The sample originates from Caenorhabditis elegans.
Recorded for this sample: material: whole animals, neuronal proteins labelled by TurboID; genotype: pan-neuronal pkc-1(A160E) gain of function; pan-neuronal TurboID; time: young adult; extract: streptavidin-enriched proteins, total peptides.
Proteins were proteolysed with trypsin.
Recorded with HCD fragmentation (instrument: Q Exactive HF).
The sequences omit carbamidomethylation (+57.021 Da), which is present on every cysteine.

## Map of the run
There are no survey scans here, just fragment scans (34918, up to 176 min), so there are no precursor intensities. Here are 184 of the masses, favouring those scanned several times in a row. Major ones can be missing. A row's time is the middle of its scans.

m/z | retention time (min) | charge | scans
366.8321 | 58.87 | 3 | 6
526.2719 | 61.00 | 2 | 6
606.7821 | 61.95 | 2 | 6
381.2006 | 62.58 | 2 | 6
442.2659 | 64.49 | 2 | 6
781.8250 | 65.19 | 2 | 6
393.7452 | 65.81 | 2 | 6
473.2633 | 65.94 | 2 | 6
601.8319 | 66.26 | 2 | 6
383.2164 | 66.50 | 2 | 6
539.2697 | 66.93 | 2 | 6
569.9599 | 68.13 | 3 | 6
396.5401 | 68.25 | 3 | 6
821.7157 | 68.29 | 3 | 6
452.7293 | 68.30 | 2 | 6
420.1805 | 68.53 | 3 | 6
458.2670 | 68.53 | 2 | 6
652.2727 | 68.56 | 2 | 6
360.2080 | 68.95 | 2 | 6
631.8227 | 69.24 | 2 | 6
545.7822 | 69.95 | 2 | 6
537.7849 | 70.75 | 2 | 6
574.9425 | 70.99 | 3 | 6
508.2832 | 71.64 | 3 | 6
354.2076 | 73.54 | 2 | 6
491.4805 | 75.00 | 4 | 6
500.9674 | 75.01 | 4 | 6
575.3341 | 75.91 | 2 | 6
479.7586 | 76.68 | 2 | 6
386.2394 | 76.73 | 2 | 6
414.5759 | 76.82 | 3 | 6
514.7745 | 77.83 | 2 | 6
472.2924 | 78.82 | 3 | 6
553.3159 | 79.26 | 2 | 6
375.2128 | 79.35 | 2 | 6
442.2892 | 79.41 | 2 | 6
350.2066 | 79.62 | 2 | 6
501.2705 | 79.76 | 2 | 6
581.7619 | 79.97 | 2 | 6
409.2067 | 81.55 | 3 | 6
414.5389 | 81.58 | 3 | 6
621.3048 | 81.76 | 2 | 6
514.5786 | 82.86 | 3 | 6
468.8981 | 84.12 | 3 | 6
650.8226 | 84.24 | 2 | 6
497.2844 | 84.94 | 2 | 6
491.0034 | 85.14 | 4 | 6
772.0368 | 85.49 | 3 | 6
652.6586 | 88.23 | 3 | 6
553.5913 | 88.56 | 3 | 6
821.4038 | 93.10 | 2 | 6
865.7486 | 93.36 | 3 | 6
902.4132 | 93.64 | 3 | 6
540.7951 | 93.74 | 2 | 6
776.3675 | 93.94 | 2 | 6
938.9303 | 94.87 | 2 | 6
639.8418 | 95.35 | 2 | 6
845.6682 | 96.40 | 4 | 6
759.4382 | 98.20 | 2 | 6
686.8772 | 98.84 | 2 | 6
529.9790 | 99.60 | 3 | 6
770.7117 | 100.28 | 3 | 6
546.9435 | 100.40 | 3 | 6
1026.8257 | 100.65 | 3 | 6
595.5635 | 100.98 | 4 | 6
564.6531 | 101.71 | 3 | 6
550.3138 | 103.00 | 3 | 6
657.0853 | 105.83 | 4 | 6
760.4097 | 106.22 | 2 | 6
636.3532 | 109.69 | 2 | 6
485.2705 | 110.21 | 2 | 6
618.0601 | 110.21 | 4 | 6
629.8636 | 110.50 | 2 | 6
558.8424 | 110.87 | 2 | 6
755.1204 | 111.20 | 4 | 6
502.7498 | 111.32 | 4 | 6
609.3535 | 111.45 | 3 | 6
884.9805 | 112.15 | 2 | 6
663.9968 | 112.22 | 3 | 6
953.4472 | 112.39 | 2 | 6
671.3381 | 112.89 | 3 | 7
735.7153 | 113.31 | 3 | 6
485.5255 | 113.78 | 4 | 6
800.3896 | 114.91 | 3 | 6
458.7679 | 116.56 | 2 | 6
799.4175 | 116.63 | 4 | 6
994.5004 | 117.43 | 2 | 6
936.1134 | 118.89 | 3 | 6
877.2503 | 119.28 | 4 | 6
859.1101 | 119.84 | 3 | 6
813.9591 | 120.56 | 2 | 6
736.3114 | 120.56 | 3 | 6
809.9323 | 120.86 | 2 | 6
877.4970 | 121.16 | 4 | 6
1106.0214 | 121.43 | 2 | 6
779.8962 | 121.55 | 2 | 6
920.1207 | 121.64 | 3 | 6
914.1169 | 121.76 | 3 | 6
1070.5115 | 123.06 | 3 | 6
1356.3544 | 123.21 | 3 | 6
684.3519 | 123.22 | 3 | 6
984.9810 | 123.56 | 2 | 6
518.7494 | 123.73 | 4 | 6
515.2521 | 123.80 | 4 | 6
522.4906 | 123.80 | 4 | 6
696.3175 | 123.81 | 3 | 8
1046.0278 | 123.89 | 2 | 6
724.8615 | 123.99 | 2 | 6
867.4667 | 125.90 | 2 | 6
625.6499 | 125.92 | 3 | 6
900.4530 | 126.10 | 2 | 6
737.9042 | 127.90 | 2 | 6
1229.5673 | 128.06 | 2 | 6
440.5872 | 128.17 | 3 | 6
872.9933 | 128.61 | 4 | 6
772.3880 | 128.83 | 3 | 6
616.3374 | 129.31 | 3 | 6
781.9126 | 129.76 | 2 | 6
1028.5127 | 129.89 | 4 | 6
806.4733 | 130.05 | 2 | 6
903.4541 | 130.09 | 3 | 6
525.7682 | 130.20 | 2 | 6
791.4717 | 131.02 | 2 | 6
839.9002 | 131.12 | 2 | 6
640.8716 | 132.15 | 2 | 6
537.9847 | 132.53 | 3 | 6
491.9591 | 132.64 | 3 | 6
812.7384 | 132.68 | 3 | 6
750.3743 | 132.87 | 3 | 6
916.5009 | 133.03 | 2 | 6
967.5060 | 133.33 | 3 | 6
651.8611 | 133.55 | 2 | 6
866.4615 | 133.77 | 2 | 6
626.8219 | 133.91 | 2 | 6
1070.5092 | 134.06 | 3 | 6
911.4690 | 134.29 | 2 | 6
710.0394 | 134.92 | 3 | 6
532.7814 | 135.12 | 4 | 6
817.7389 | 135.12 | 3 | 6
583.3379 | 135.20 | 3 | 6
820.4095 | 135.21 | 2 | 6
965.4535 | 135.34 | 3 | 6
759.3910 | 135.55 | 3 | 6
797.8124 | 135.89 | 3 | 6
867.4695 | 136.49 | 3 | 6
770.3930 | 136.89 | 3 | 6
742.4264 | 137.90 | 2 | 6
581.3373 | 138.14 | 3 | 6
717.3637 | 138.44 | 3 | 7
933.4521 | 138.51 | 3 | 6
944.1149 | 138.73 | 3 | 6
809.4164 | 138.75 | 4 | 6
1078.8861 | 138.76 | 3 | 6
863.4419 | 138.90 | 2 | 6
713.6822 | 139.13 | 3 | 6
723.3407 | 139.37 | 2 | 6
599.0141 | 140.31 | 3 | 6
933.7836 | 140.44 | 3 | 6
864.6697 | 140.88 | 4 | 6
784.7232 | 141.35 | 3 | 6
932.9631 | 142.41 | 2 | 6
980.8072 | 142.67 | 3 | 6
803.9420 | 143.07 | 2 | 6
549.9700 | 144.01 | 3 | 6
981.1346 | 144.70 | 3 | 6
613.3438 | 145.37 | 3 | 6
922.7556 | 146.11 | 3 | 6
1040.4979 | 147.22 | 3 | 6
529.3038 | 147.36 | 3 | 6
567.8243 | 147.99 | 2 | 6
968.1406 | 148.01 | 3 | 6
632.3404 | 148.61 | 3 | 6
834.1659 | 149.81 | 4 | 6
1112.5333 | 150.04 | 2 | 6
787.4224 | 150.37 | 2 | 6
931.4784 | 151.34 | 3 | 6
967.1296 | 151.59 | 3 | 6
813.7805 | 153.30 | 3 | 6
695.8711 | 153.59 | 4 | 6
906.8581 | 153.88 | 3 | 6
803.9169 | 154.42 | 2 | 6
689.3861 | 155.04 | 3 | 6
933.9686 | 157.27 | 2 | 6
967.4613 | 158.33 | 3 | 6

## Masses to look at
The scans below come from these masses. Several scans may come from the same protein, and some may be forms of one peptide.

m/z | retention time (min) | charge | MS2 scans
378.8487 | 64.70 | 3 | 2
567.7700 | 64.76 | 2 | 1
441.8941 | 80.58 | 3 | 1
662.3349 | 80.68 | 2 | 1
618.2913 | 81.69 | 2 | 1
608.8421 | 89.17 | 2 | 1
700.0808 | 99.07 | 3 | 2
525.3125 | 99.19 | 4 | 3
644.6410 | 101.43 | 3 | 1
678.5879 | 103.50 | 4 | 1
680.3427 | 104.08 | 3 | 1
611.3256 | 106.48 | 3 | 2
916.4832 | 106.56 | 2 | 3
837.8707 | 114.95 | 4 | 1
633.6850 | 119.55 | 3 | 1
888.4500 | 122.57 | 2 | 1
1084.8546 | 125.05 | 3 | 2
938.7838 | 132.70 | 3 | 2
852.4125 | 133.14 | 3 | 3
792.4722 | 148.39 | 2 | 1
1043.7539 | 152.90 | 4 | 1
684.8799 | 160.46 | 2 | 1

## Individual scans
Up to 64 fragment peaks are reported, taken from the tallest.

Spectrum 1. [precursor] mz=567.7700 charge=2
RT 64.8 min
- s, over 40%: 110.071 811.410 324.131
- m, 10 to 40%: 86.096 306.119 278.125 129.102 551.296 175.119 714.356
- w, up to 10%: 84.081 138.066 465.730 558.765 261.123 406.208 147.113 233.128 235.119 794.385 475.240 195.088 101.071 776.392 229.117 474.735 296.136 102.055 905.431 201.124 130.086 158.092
Peptide call: EGHPYFASAR, probability 0.99
Ion assignments:
102.055	a1
110.071	immonium H
158.092	y1-NH3
175.119	y1
195.088	internal GH
233.128	internal PY-CO
235.119	internal HP
261.123	internal PY
296.136	a3
306.119	b3-H2O
324.131	b3
406.208	y7 2+
465.730	y8-H2O 2+
474.735	y8 2+
551.296	y5
558.765	parent-H2O 2+
714.356	y6
794.385	y7-NH3
811.410	y7

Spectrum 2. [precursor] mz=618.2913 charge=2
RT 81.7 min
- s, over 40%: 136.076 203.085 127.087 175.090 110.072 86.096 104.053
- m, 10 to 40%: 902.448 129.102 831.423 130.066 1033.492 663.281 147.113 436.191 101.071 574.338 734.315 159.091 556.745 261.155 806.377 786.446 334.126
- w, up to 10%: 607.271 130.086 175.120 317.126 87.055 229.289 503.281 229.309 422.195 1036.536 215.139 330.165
Peptide call: AMMANVDELNK, probability 0.99
Ion assignments:
86.096	immonium L/I
87.055	immonium N
104.053	immonium M
129.102	y1-H2O
130.086	y1-NH3
147.113	y1
175.090	a2
203.085	b2
261.155	y2
317.126	internal MAN
334.126	b3
503.281	y4
831.423	y7
902.448	y8
1033.492	y9

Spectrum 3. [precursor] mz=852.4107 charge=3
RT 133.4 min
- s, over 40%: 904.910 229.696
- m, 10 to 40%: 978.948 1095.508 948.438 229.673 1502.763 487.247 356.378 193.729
Peptide call: TGTNLLFPQCSQIFCTFHERV, probability 0.60
Ion assignments:
487.247	b5
904.910	y14 2+
948.438	y7
1095.508	y8

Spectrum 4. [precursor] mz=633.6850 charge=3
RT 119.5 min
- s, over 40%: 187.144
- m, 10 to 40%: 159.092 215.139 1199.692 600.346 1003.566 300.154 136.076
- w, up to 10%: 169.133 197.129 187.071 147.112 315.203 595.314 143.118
Peptide call: TLGELWPVMGGTLTKPAK, probability 0.90
Ion assignments:
147.112	y1
159.092	immonium W
187.071	internal GE
187.144	a2
197.129	b2-H2O
215.139	b2
300.154	internal LGE
315.203	y3
600.346	y12 2+
1003.566	y10
1199.692	y12

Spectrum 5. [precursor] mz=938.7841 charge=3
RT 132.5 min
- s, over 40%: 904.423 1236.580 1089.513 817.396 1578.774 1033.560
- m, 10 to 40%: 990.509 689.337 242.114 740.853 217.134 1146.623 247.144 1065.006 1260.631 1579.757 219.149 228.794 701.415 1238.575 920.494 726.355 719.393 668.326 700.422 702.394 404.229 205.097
Peptide call: SGPFGQLFRPDNYVFGQSGAGNNWAK, probability 0.90
Ion assignments:
205.097	internal FG
219.149	internal VF-CO
242.114	b3
247.144	internal VF
404.229	y3
668.326	y13 2+
689.337	y6
740.853	y14-H2O 2+
817.396	y8
904.423	y9
990.509	b9
1089.513	y11
1236.580	y12
1578.774	b14

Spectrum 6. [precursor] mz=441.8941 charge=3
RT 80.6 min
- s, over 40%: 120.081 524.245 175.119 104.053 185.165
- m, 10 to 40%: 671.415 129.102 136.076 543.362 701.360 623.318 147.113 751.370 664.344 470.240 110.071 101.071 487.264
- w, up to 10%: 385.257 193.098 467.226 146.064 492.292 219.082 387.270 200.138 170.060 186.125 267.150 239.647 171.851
Peptide call: KPFNVDVGYER, probability 0.99
Ion assignments:
120.081	immonium F
136.076	immonium Y
175.119	y1
467.226	y3
470.240	b4-NH3
487.264	b4
524.245	y4
623.318	y5
701.360	b6

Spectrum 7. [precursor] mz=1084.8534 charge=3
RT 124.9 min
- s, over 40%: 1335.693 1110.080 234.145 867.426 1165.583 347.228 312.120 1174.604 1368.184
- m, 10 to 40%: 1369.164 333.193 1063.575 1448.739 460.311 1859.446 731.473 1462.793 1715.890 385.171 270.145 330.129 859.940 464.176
Peptide call: EAESTDCLQGFQLTHSLGGGTGSGMGTLLISK, probability 0.90
Ion assignments:
234.145	y2
312.120	b3-H2O
330.129	b3
347.228	y3
460.311	y4
731.473	y7
1063.575	y11
1110.080	y23 2+
1165.583	y24-NH3 2+
1335.693	y15
1368.184	y27 2+

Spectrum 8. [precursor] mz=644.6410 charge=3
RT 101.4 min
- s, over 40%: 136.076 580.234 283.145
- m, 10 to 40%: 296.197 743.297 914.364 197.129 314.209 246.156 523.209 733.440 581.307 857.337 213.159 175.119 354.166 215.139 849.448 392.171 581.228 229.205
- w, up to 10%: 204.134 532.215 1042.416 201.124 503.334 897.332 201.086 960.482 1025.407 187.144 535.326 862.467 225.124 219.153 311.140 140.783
Peptide call: ITVLVGGSYGAGNYGMCGR, probability 0.99
Ion assignments:
136.076	immonium Y
175.119	y1
187.144	a2
197.129	b2-H2O
201.124	internal TV
213.159	internal VL
215.139	b2
296.197	b3-H2O
314.209	b3
392.171	y3
523.209	y4
580.234	y5
743.297	y6
857.337	y7
897.332	y8-NH3
914.364	y8
1025.407	y10-NH3
1042.416	y10

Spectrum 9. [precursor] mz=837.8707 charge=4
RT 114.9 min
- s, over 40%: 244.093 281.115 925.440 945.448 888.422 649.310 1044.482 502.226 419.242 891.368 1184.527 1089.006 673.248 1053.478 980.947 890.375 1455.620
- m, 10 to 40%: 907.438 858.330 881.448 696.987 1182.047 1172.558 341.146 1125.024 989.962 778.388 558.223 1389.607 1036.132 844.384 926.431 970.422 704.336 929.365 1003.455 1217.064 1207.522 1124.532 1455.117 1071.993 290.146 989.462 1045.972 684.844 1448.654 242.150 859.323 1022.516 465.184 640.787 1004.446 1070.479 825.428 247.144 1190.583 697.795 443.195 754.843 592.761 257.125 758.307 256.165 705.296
Peptide call: NEPVMDDDANAAQQYEEQKQHEMLDMLR, probability 0.99
Ion assignments:
244.093	b2
257.125	internal ANA
341.146	b3
419.242	y3
443.195	internal PVMD
558.223	internal PVMDD
673.248	internal PVMDDD
778.388	y6
907.438	y7
925.440	y14 2+
970.422	y24 3+
980.947	y15-NH3 2+
989.462	y15 2+
989.962	y15 2+ 13C
1003.455	y25 3+
1044.482	y8
1053.478	y16 2+
1089.006	y17 2+
1124.532	y18 2+
1125.024	y18 2+ 13C
1172.558	y9
1217.064	y20 2+
1389.607	y23 2+
1455.117	y24 2+
1455.620	y24 2+ 13C

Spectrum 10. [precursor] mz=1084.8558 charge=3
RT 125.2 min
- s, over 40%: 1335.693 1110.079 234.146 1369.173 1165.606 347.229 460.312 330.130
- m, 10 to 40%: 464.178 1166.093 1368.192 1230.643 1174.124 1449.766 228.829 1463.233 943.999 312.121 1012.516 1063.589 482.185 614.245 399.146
The same precursor as scan 7 and at about the same time. The peaks in common include scan 7's b3, y2, y3, y4, y11, y15, y23 2+ and y27 2+.
Peptide call: EAESTDCLQGFQLTHSLGGGTGSGMGTLLISK, probability 0.90
Ion assignments:
234.146	y2
312.121	b3-H2O
330.130	b3
347.229	y3
399.146	b4-H2O
460.312	y4
943.999	y20 2+
1063.589	y11
1110.079	y23 2+
1165.606	y24-NH3 2+
1174.124	y24 2+
1230.643	y25 2+
1335.693	y15
1368.192	y27 2+

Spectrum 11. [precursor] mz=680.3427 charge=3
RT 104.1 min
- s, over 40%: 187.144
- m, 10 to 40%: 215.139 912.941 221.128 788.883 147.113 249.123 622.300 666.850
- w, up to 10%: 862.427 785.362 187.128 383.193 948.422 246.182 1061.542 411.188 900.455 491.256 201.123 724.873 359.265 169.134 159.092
Peptide call: TITFEDTGIGMNREDLVK, probability 0.90
Ion assignments:
147.113	y1
187.144	a2
215.139	b2
221.128	internal TF-CO
246.182	y2
249.123	internal TF
359.265	y3
666.850	y12 2+
788.883	y14 2+
862.427	y15 2+
912.941	y16 2+
1061.542	y9

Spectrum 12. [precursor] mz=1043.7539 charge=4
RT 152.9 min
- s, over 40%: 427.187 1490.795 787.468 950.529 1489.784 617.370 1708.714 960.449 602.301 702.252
Peptide call: SCIAGLPPVEEHMTFNPNADEPLYPAEEIYGIVGSNLK, probability 0.60
Ion assignments:
602.301	b6
617.370	y6
787.468	y8
950.529	y9
1489.784	y14
1490.795	y14 13C

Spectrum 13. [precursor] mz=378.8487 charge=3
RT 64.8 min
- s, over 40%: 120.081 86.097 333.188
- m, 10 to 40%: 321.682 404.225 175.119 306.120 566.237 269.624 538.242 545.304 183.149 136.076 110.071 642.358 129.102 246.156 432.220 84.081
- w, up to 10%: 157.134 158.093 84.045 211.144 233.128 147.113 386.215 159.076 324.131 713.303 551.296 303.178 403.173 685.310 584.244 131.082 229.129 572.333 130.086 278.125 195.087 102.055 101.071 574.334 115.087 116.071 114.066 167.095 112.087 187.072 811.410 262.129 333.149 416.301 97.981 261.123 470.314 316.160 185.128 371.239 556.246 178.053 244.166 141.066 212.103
Same neutral mass as scan 1, at another charge and at about the same time. The peaks in common include that scan's b3, y1, y5 and y7.
Peptide call: EGHPYFASAR, probability 0.99
Ion assignments:
84.045	immonium E-H2O
102.055	a1
110.071	immonium H
112.087	immonium R-NH3
120.081	immonium F
136.076	immonium Y
158.093	y1-NH3
159.076	a2
167.095	y3 2+
175.119	y1
187.072	b2
195.087	internal GH
229.129	y2-NH3
233.128	internal PY-CO
246.156	y2
261.123	internal PY
306.120	b3-H2O
316.160	y3-NH3
324.131	b3
333.188	y3
386.215	y4-H2O
403.173	b4-H2O
404.225	y4
551.296	y5
566.237	b5-H2O
584.244	b5
713.303	b6-H2O
811.410	y7

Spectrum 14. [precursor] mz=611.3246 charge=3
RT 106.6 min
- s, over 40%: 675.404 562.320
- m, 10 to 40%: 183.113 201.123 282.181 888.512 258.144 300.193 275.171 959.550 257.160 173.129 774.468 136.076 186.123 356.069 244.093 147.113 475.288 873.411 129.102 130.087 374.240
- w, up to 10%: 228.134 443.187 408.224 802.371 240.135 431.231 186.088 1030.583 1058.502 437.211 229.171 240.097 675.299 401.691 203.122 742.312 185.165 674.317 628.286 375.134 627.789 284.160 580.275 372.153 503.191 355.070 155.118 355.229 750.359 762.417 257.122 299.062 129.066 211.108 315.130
Peptide call: ISVMGGEQAANVLSTVQK, probability 0.99
Ion assignments:
129.102	y1-H2O
130.087	y1-NH3
147.113	y1
173.129	a2
183.113	b2-H2O
186.088	internal AN
201.123	b2
228.134	internal VQ
244.093	internal GGE
257.122	internal AAN
257.160	y2-H2O
258.144	y2-NH3
275.171	y2
282.181	b3-H2O
300.193	b3
315.130	internal GEQ
372.153	internal GGEQ
374.240	y3
375.134	internal MGGE
431.231	b4
475.288	y4
562.320	y5
674.317	b7
675.404	y6
774.468	y7
802.371	b8
873.411	b9
888.512	y8
959.550	y9
1030.583	y10
1058.502	b11

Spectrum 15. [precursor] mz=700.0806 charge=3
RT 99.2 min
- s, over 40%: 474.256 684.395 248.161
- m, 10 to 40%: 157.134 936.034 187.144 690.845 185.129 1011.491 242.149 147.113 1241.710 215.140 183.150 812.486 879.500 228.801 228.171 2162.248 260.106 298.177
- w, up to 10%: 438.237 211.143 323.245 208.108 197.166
Peptide call: KVLGLAFQSTLQKPIPETK, probability 0.90
Ion assignments:
147.113	y1
157.134	internal LA-CO
185.129	internal LA
187.144	internal TL-CO
211.143	b2-NH3
215.140	internal TL
228.171	b2
242.149	internal LQ
248.161	y2
323.245	b3-H2O
474.256	y4
684.395	y6
812.486	y7
879.500	y16 2+
936.034	y17 2+
1241.710	y11

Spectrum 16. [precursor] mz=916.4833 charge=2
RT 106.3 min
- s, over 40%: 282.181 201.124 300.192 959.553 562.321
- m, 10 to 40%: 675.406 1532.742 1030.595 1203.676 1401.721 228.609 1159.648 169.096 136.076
Same neutral mass as scan 14, at another charge and at about the same time. Shared peaks include scan 14's b2, b3, y5, y6, y9 and y10.
Peptide call: ISVMGGEQAANVLSTVQK, probability 0.90
Ion assignments:
201.124	b2
282.181	b3-H2O
300.192	b3
562.321	y5
675.406	y6
959.553	y9
1030.595	y10
1401.721	y14

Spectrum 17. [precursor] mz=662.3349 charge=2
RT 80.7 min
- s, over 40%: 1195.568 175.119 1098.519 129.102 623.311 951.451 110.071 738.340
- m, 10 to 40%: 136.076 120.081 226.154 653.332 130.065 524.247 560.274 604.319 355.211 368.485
Same neutral mass as scan 6, in a different charge state and at about the same time. Recurring here: scan 6's y1, y4 and y5.
Peptide call: KPFNVDVGYER, probability 0.90
Ion assignments:
120.081	immonium F
136.076	immonium Y
175.119	y1
226.154	b2
355.211	b3-H2O
524.247	y4
623.311	y5
653.332	parent-H2O 2+
738.340	y6
951.451	y8
1098.519	y9
1195.568	y10

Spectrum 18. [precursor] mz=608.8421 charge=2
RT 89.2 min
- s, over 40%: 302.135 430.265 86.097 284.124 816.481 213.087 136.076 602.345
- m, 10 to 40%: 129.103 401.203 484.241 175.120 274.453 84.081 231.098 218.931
Peptide call: (+42.01)-STAVTITAPSVK, probability 0.90
Ion assignments:
84.081	immonium K-NH3
86.097	immonium L/I
129.103	y1-H2O
213.087	b2-H2O
231.098	b2
284.124	b3-H2O
302.135	b3
401.203	b4
430.265	y4
484.241	b5-H2O
602.345	y6
816.481	y8

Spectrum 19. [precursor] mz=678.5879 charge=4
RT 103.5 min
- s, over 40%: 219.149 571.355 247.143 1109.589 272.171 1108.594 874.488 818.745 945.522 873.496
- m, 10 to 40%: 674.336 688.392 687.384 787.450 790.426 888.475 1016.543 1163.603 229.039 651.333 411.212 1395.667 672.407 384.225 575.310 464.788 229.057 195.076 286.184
Peptide call: QEMYTRPQYTIHFQTDTPVSLR, probability 0.90
Ion assignments:
286.184	y5 2+
571.355	y5
672.407	y6
674.336	parent-NH3 4+
818.745	y20 3+
888.475	y8
1016.543	y9
1163.603	y10

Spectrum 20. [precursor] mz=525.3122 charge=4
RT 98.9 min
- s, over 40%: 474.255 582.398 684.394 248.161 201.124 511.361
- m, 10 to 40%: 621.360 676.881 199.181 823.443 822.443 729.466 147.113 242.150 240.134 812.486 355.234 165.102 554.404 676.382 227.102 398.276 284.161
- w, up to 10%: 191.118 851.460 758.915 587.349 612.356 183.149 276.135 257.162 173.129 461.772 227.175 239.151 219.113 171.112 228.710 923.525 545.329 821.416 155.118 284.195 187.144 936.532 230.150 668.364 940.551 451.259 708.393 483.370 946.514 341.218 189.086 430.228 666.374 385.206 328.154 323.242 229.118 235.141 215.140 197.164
Same neutral mass as scan 15, at another charge and at about the same time. The peaks in common include that scan's y1, y2, y4, y6 and y7.
Peptide call: KVLGLAFQSTLQKPIPETK, probability 0.99
Ion assignments:
147.113	y1
171.112	internal LG
187.144	internal TL-CO
189.086	internal ST
191.118	internal AF-CO
215.140	internal TL
219.113	internal AF
227.102	internal PE
229.118	y4-NH3 2+
230.150	y2-H2O
242.150	internal LQ
248.161	y2
257.162	internal QK
276.135	internal FQ
284.195	internal LGL
323.242	b3-H2O
355.234	internal LGLA
398.276	b4
430.228	internal QSTL
461.772	y8-H2O 2+
474.255	y4
511.361	b5
554.404	a6
582.398	b6
612.356	y11-H2O 2+
621.360	y11 2+
676.382	y12-H2O 2+
676.881	y12-NH3 2+
684.394	y6
729.466	b7
758.915	y13 2+
812.486	y7
923.525	y8-NH3
940.551	y8

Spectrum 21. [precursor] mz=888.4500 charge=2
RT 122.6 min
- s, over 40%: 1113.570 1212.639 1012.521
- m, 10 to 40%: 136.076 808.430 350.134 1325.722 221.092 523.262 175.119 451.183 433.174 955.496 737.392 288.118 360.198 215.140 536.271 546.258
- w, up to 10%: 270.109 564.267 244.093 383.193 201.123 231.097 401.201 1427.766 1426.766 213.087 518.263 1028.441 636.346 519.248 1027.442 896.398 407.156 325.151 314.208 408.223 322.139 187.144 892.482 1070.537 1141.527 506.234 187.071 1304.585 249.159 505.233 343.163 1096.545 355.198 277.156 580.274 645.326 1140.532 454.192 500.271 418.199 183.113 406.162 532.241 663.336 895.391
Peptide call: YGETLVTGFATIYGQR, probability 0.99
Ion assignments:
136.076	immonium Y
175.119	y1
183.113	internal VT-H2O
187.071	internal GE
187.144	internal TL-CO
201.123	internal VT
213.087	internal ET-H2O
215.140	internal TL
221.092	b2
231.097	internal ET
249.159	internal IY-CO
270.109	internal GET-H2O
277.156	internal IY
288.118	internal GET
314.208	internal TLV
322.139	a3
350.134	b3
360.198	y3
401.201	internal GETL
433.174	b4-H2O
451.183	b4
506.234	y4-NH3
523.262	y4
536.271	a5
546.258	b5-H2O
564.267	b5
636.346	y5
645.326	b6-H2O
663.336	b6
737.392	y6
808.430	y7
955.496	y8
1012.521	y9
1096.545	y10-NH3
1113.570	y10
1212.639	y11
1325.722	y12
1426.766	y13
1427.766	y13 13C
Another precursor seems to contribute: EVNEYLMWEGDFGGK/2 at m/z 887.39, with b3 343.163, y4 408.223, y6 580.274, y8 895.391

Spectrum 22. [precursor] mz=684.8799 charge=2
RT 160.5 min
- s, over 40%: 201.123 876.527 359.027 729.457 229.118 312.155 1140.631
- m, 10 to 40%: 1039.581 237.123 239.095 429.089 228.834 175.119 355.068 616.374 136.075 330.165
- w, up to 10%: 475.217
Peptide call: DITYFIQSLLR, probability 0.99
Ion assignments:
136.075	immonium Y
175.119	y1
201.123	a2
229.118	b2
312.155	b3-H2O
330.165	b3
475.217	b4-H2O
616.374	y5
729.457	y6
876.527	y7
1039.581	y8
1140.631	y9

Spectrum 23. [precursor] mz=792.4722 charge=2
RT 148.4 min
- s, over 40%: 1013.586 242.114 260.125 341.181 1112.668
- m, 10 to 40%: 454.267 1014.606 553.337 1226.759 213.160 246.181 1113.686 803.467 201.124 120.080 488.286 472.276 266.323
Peptide call: TGTVLVLDALLNQVK, probability 0.90
Ion assignments:
201.124	internal TV
213.160	internal VL
242.114	b3-H2O
246.181	y2
260.125	b3
341.181	b4-H2O
454.267	b5-H2O
472.276	b5
488.286	y4
553.337	b6-H2O
1112.668	y10

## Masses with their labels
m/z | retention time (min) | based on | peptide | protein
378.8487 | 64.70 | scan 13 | EGHPYFASAR | mccc-2
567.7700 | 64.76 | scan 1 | EGHPYFASAR | mccc-2
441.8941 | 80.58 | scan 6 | KPFNVDVGYER | arx-1
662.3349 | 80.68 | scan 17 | KPFNVDVGYER | arx-1
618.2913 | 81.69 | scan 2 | AMMANVDELNK | eif-3.H
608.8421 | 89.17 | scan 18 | (+42.01)-STAVTITAPSVK | eif-3.H
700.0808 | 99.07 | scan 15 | KVLGLAFQSTLQKPIPETK | mccc-2
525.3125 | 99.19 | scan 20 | KVLGLAFQSTLQKPIPETK | mccc-2
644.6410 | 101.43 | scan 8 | ITVLVGGSYGAGNYGMCGR | mccc-2
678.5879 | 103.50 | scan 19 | QEMYTRPQYTIHFQTDTPVSLR | hsp-75
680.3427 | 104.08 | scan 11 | TITFEDTGIGMNREDLVK | hsp-75
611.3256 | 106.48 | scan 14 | ISVMGGEQAANVLSTVQK | mccc-2
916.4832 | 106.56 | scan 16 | ISVMGGEQAANVLSTVQK | mccc-2
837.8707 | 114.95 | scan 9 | NEPVMDDDANAAQQYEEQKQHEMLDMLR | eif-3.H
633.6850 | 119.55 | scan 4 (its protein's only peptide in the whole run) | TLGELWPVMGGTLTKPAK | pmp-1 (rests on one peptide)
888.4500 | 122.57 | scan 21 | YGETLVTGFATIYGQR | mccc-2
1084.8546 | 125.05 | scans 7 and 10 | EAESTDCLQGFQLTHSLGGGTGSGMGTLLISK | mec-7
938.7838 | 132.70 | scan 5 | SGPFGQLFRPDNYVFGQSGAGNNWAK | mec-7
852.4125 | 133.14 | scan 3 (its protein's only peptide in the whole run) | TGTNLLFPQCSQIFCTFHERV (uncertain) | nspg-14, if the peptide is right (rests on one peptide)
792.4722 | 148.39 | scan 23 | TGTVLVLDALLNQVK | ptp-2
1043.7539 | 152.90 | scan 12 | SCIAGLPPVEEHMTFNPNADEPLYPAEEIYGIVGSNLK (uncertain) | mccc-2, if the peptide is right
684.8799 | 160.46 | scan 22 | DITYFIQSLLR | arx-1

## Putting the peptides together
- Scans 1, 8, 13, 14, 15, 16, 20 and 21: 5 peptides of Probable methylcrotonoyl-CoA carboxylase beta chain, mitochondrial (mccc-2, P34385). These scans cover residues 396-411, 482-500, 515-532, 561-570 and 584-602 of its 608 residues. Scan 12 may belong here too.
- Scans 2, 9 and 18: 3 peptides of Eukaryotic translation initiation factor 3 subunit H (eif-3.H, O01974). These scans cover residues 2-13, 71-98 and 241-251 of its 365 residues.
- Scans 5, 7 and 10: 2 peptides of Tubulin beta-1 chain (mec-7, P12456). These scans cover residues 78-103 and 123-154 of its 441 residues.
- Scans 6, 17 and 22: 2 peptides of Actin-related protein 3 (arx-1, Q9N4I0). These scans cover residues 206-216 and 272-282 of its 425 residues.
- Scans 11 and 19: 2 peptides of Histidine kinase/HSP90-like ATPase domain-containing protein (hsp-75, Q2L6Y6). These scans cover residues 110-127 and 281-302 of its 672 residues.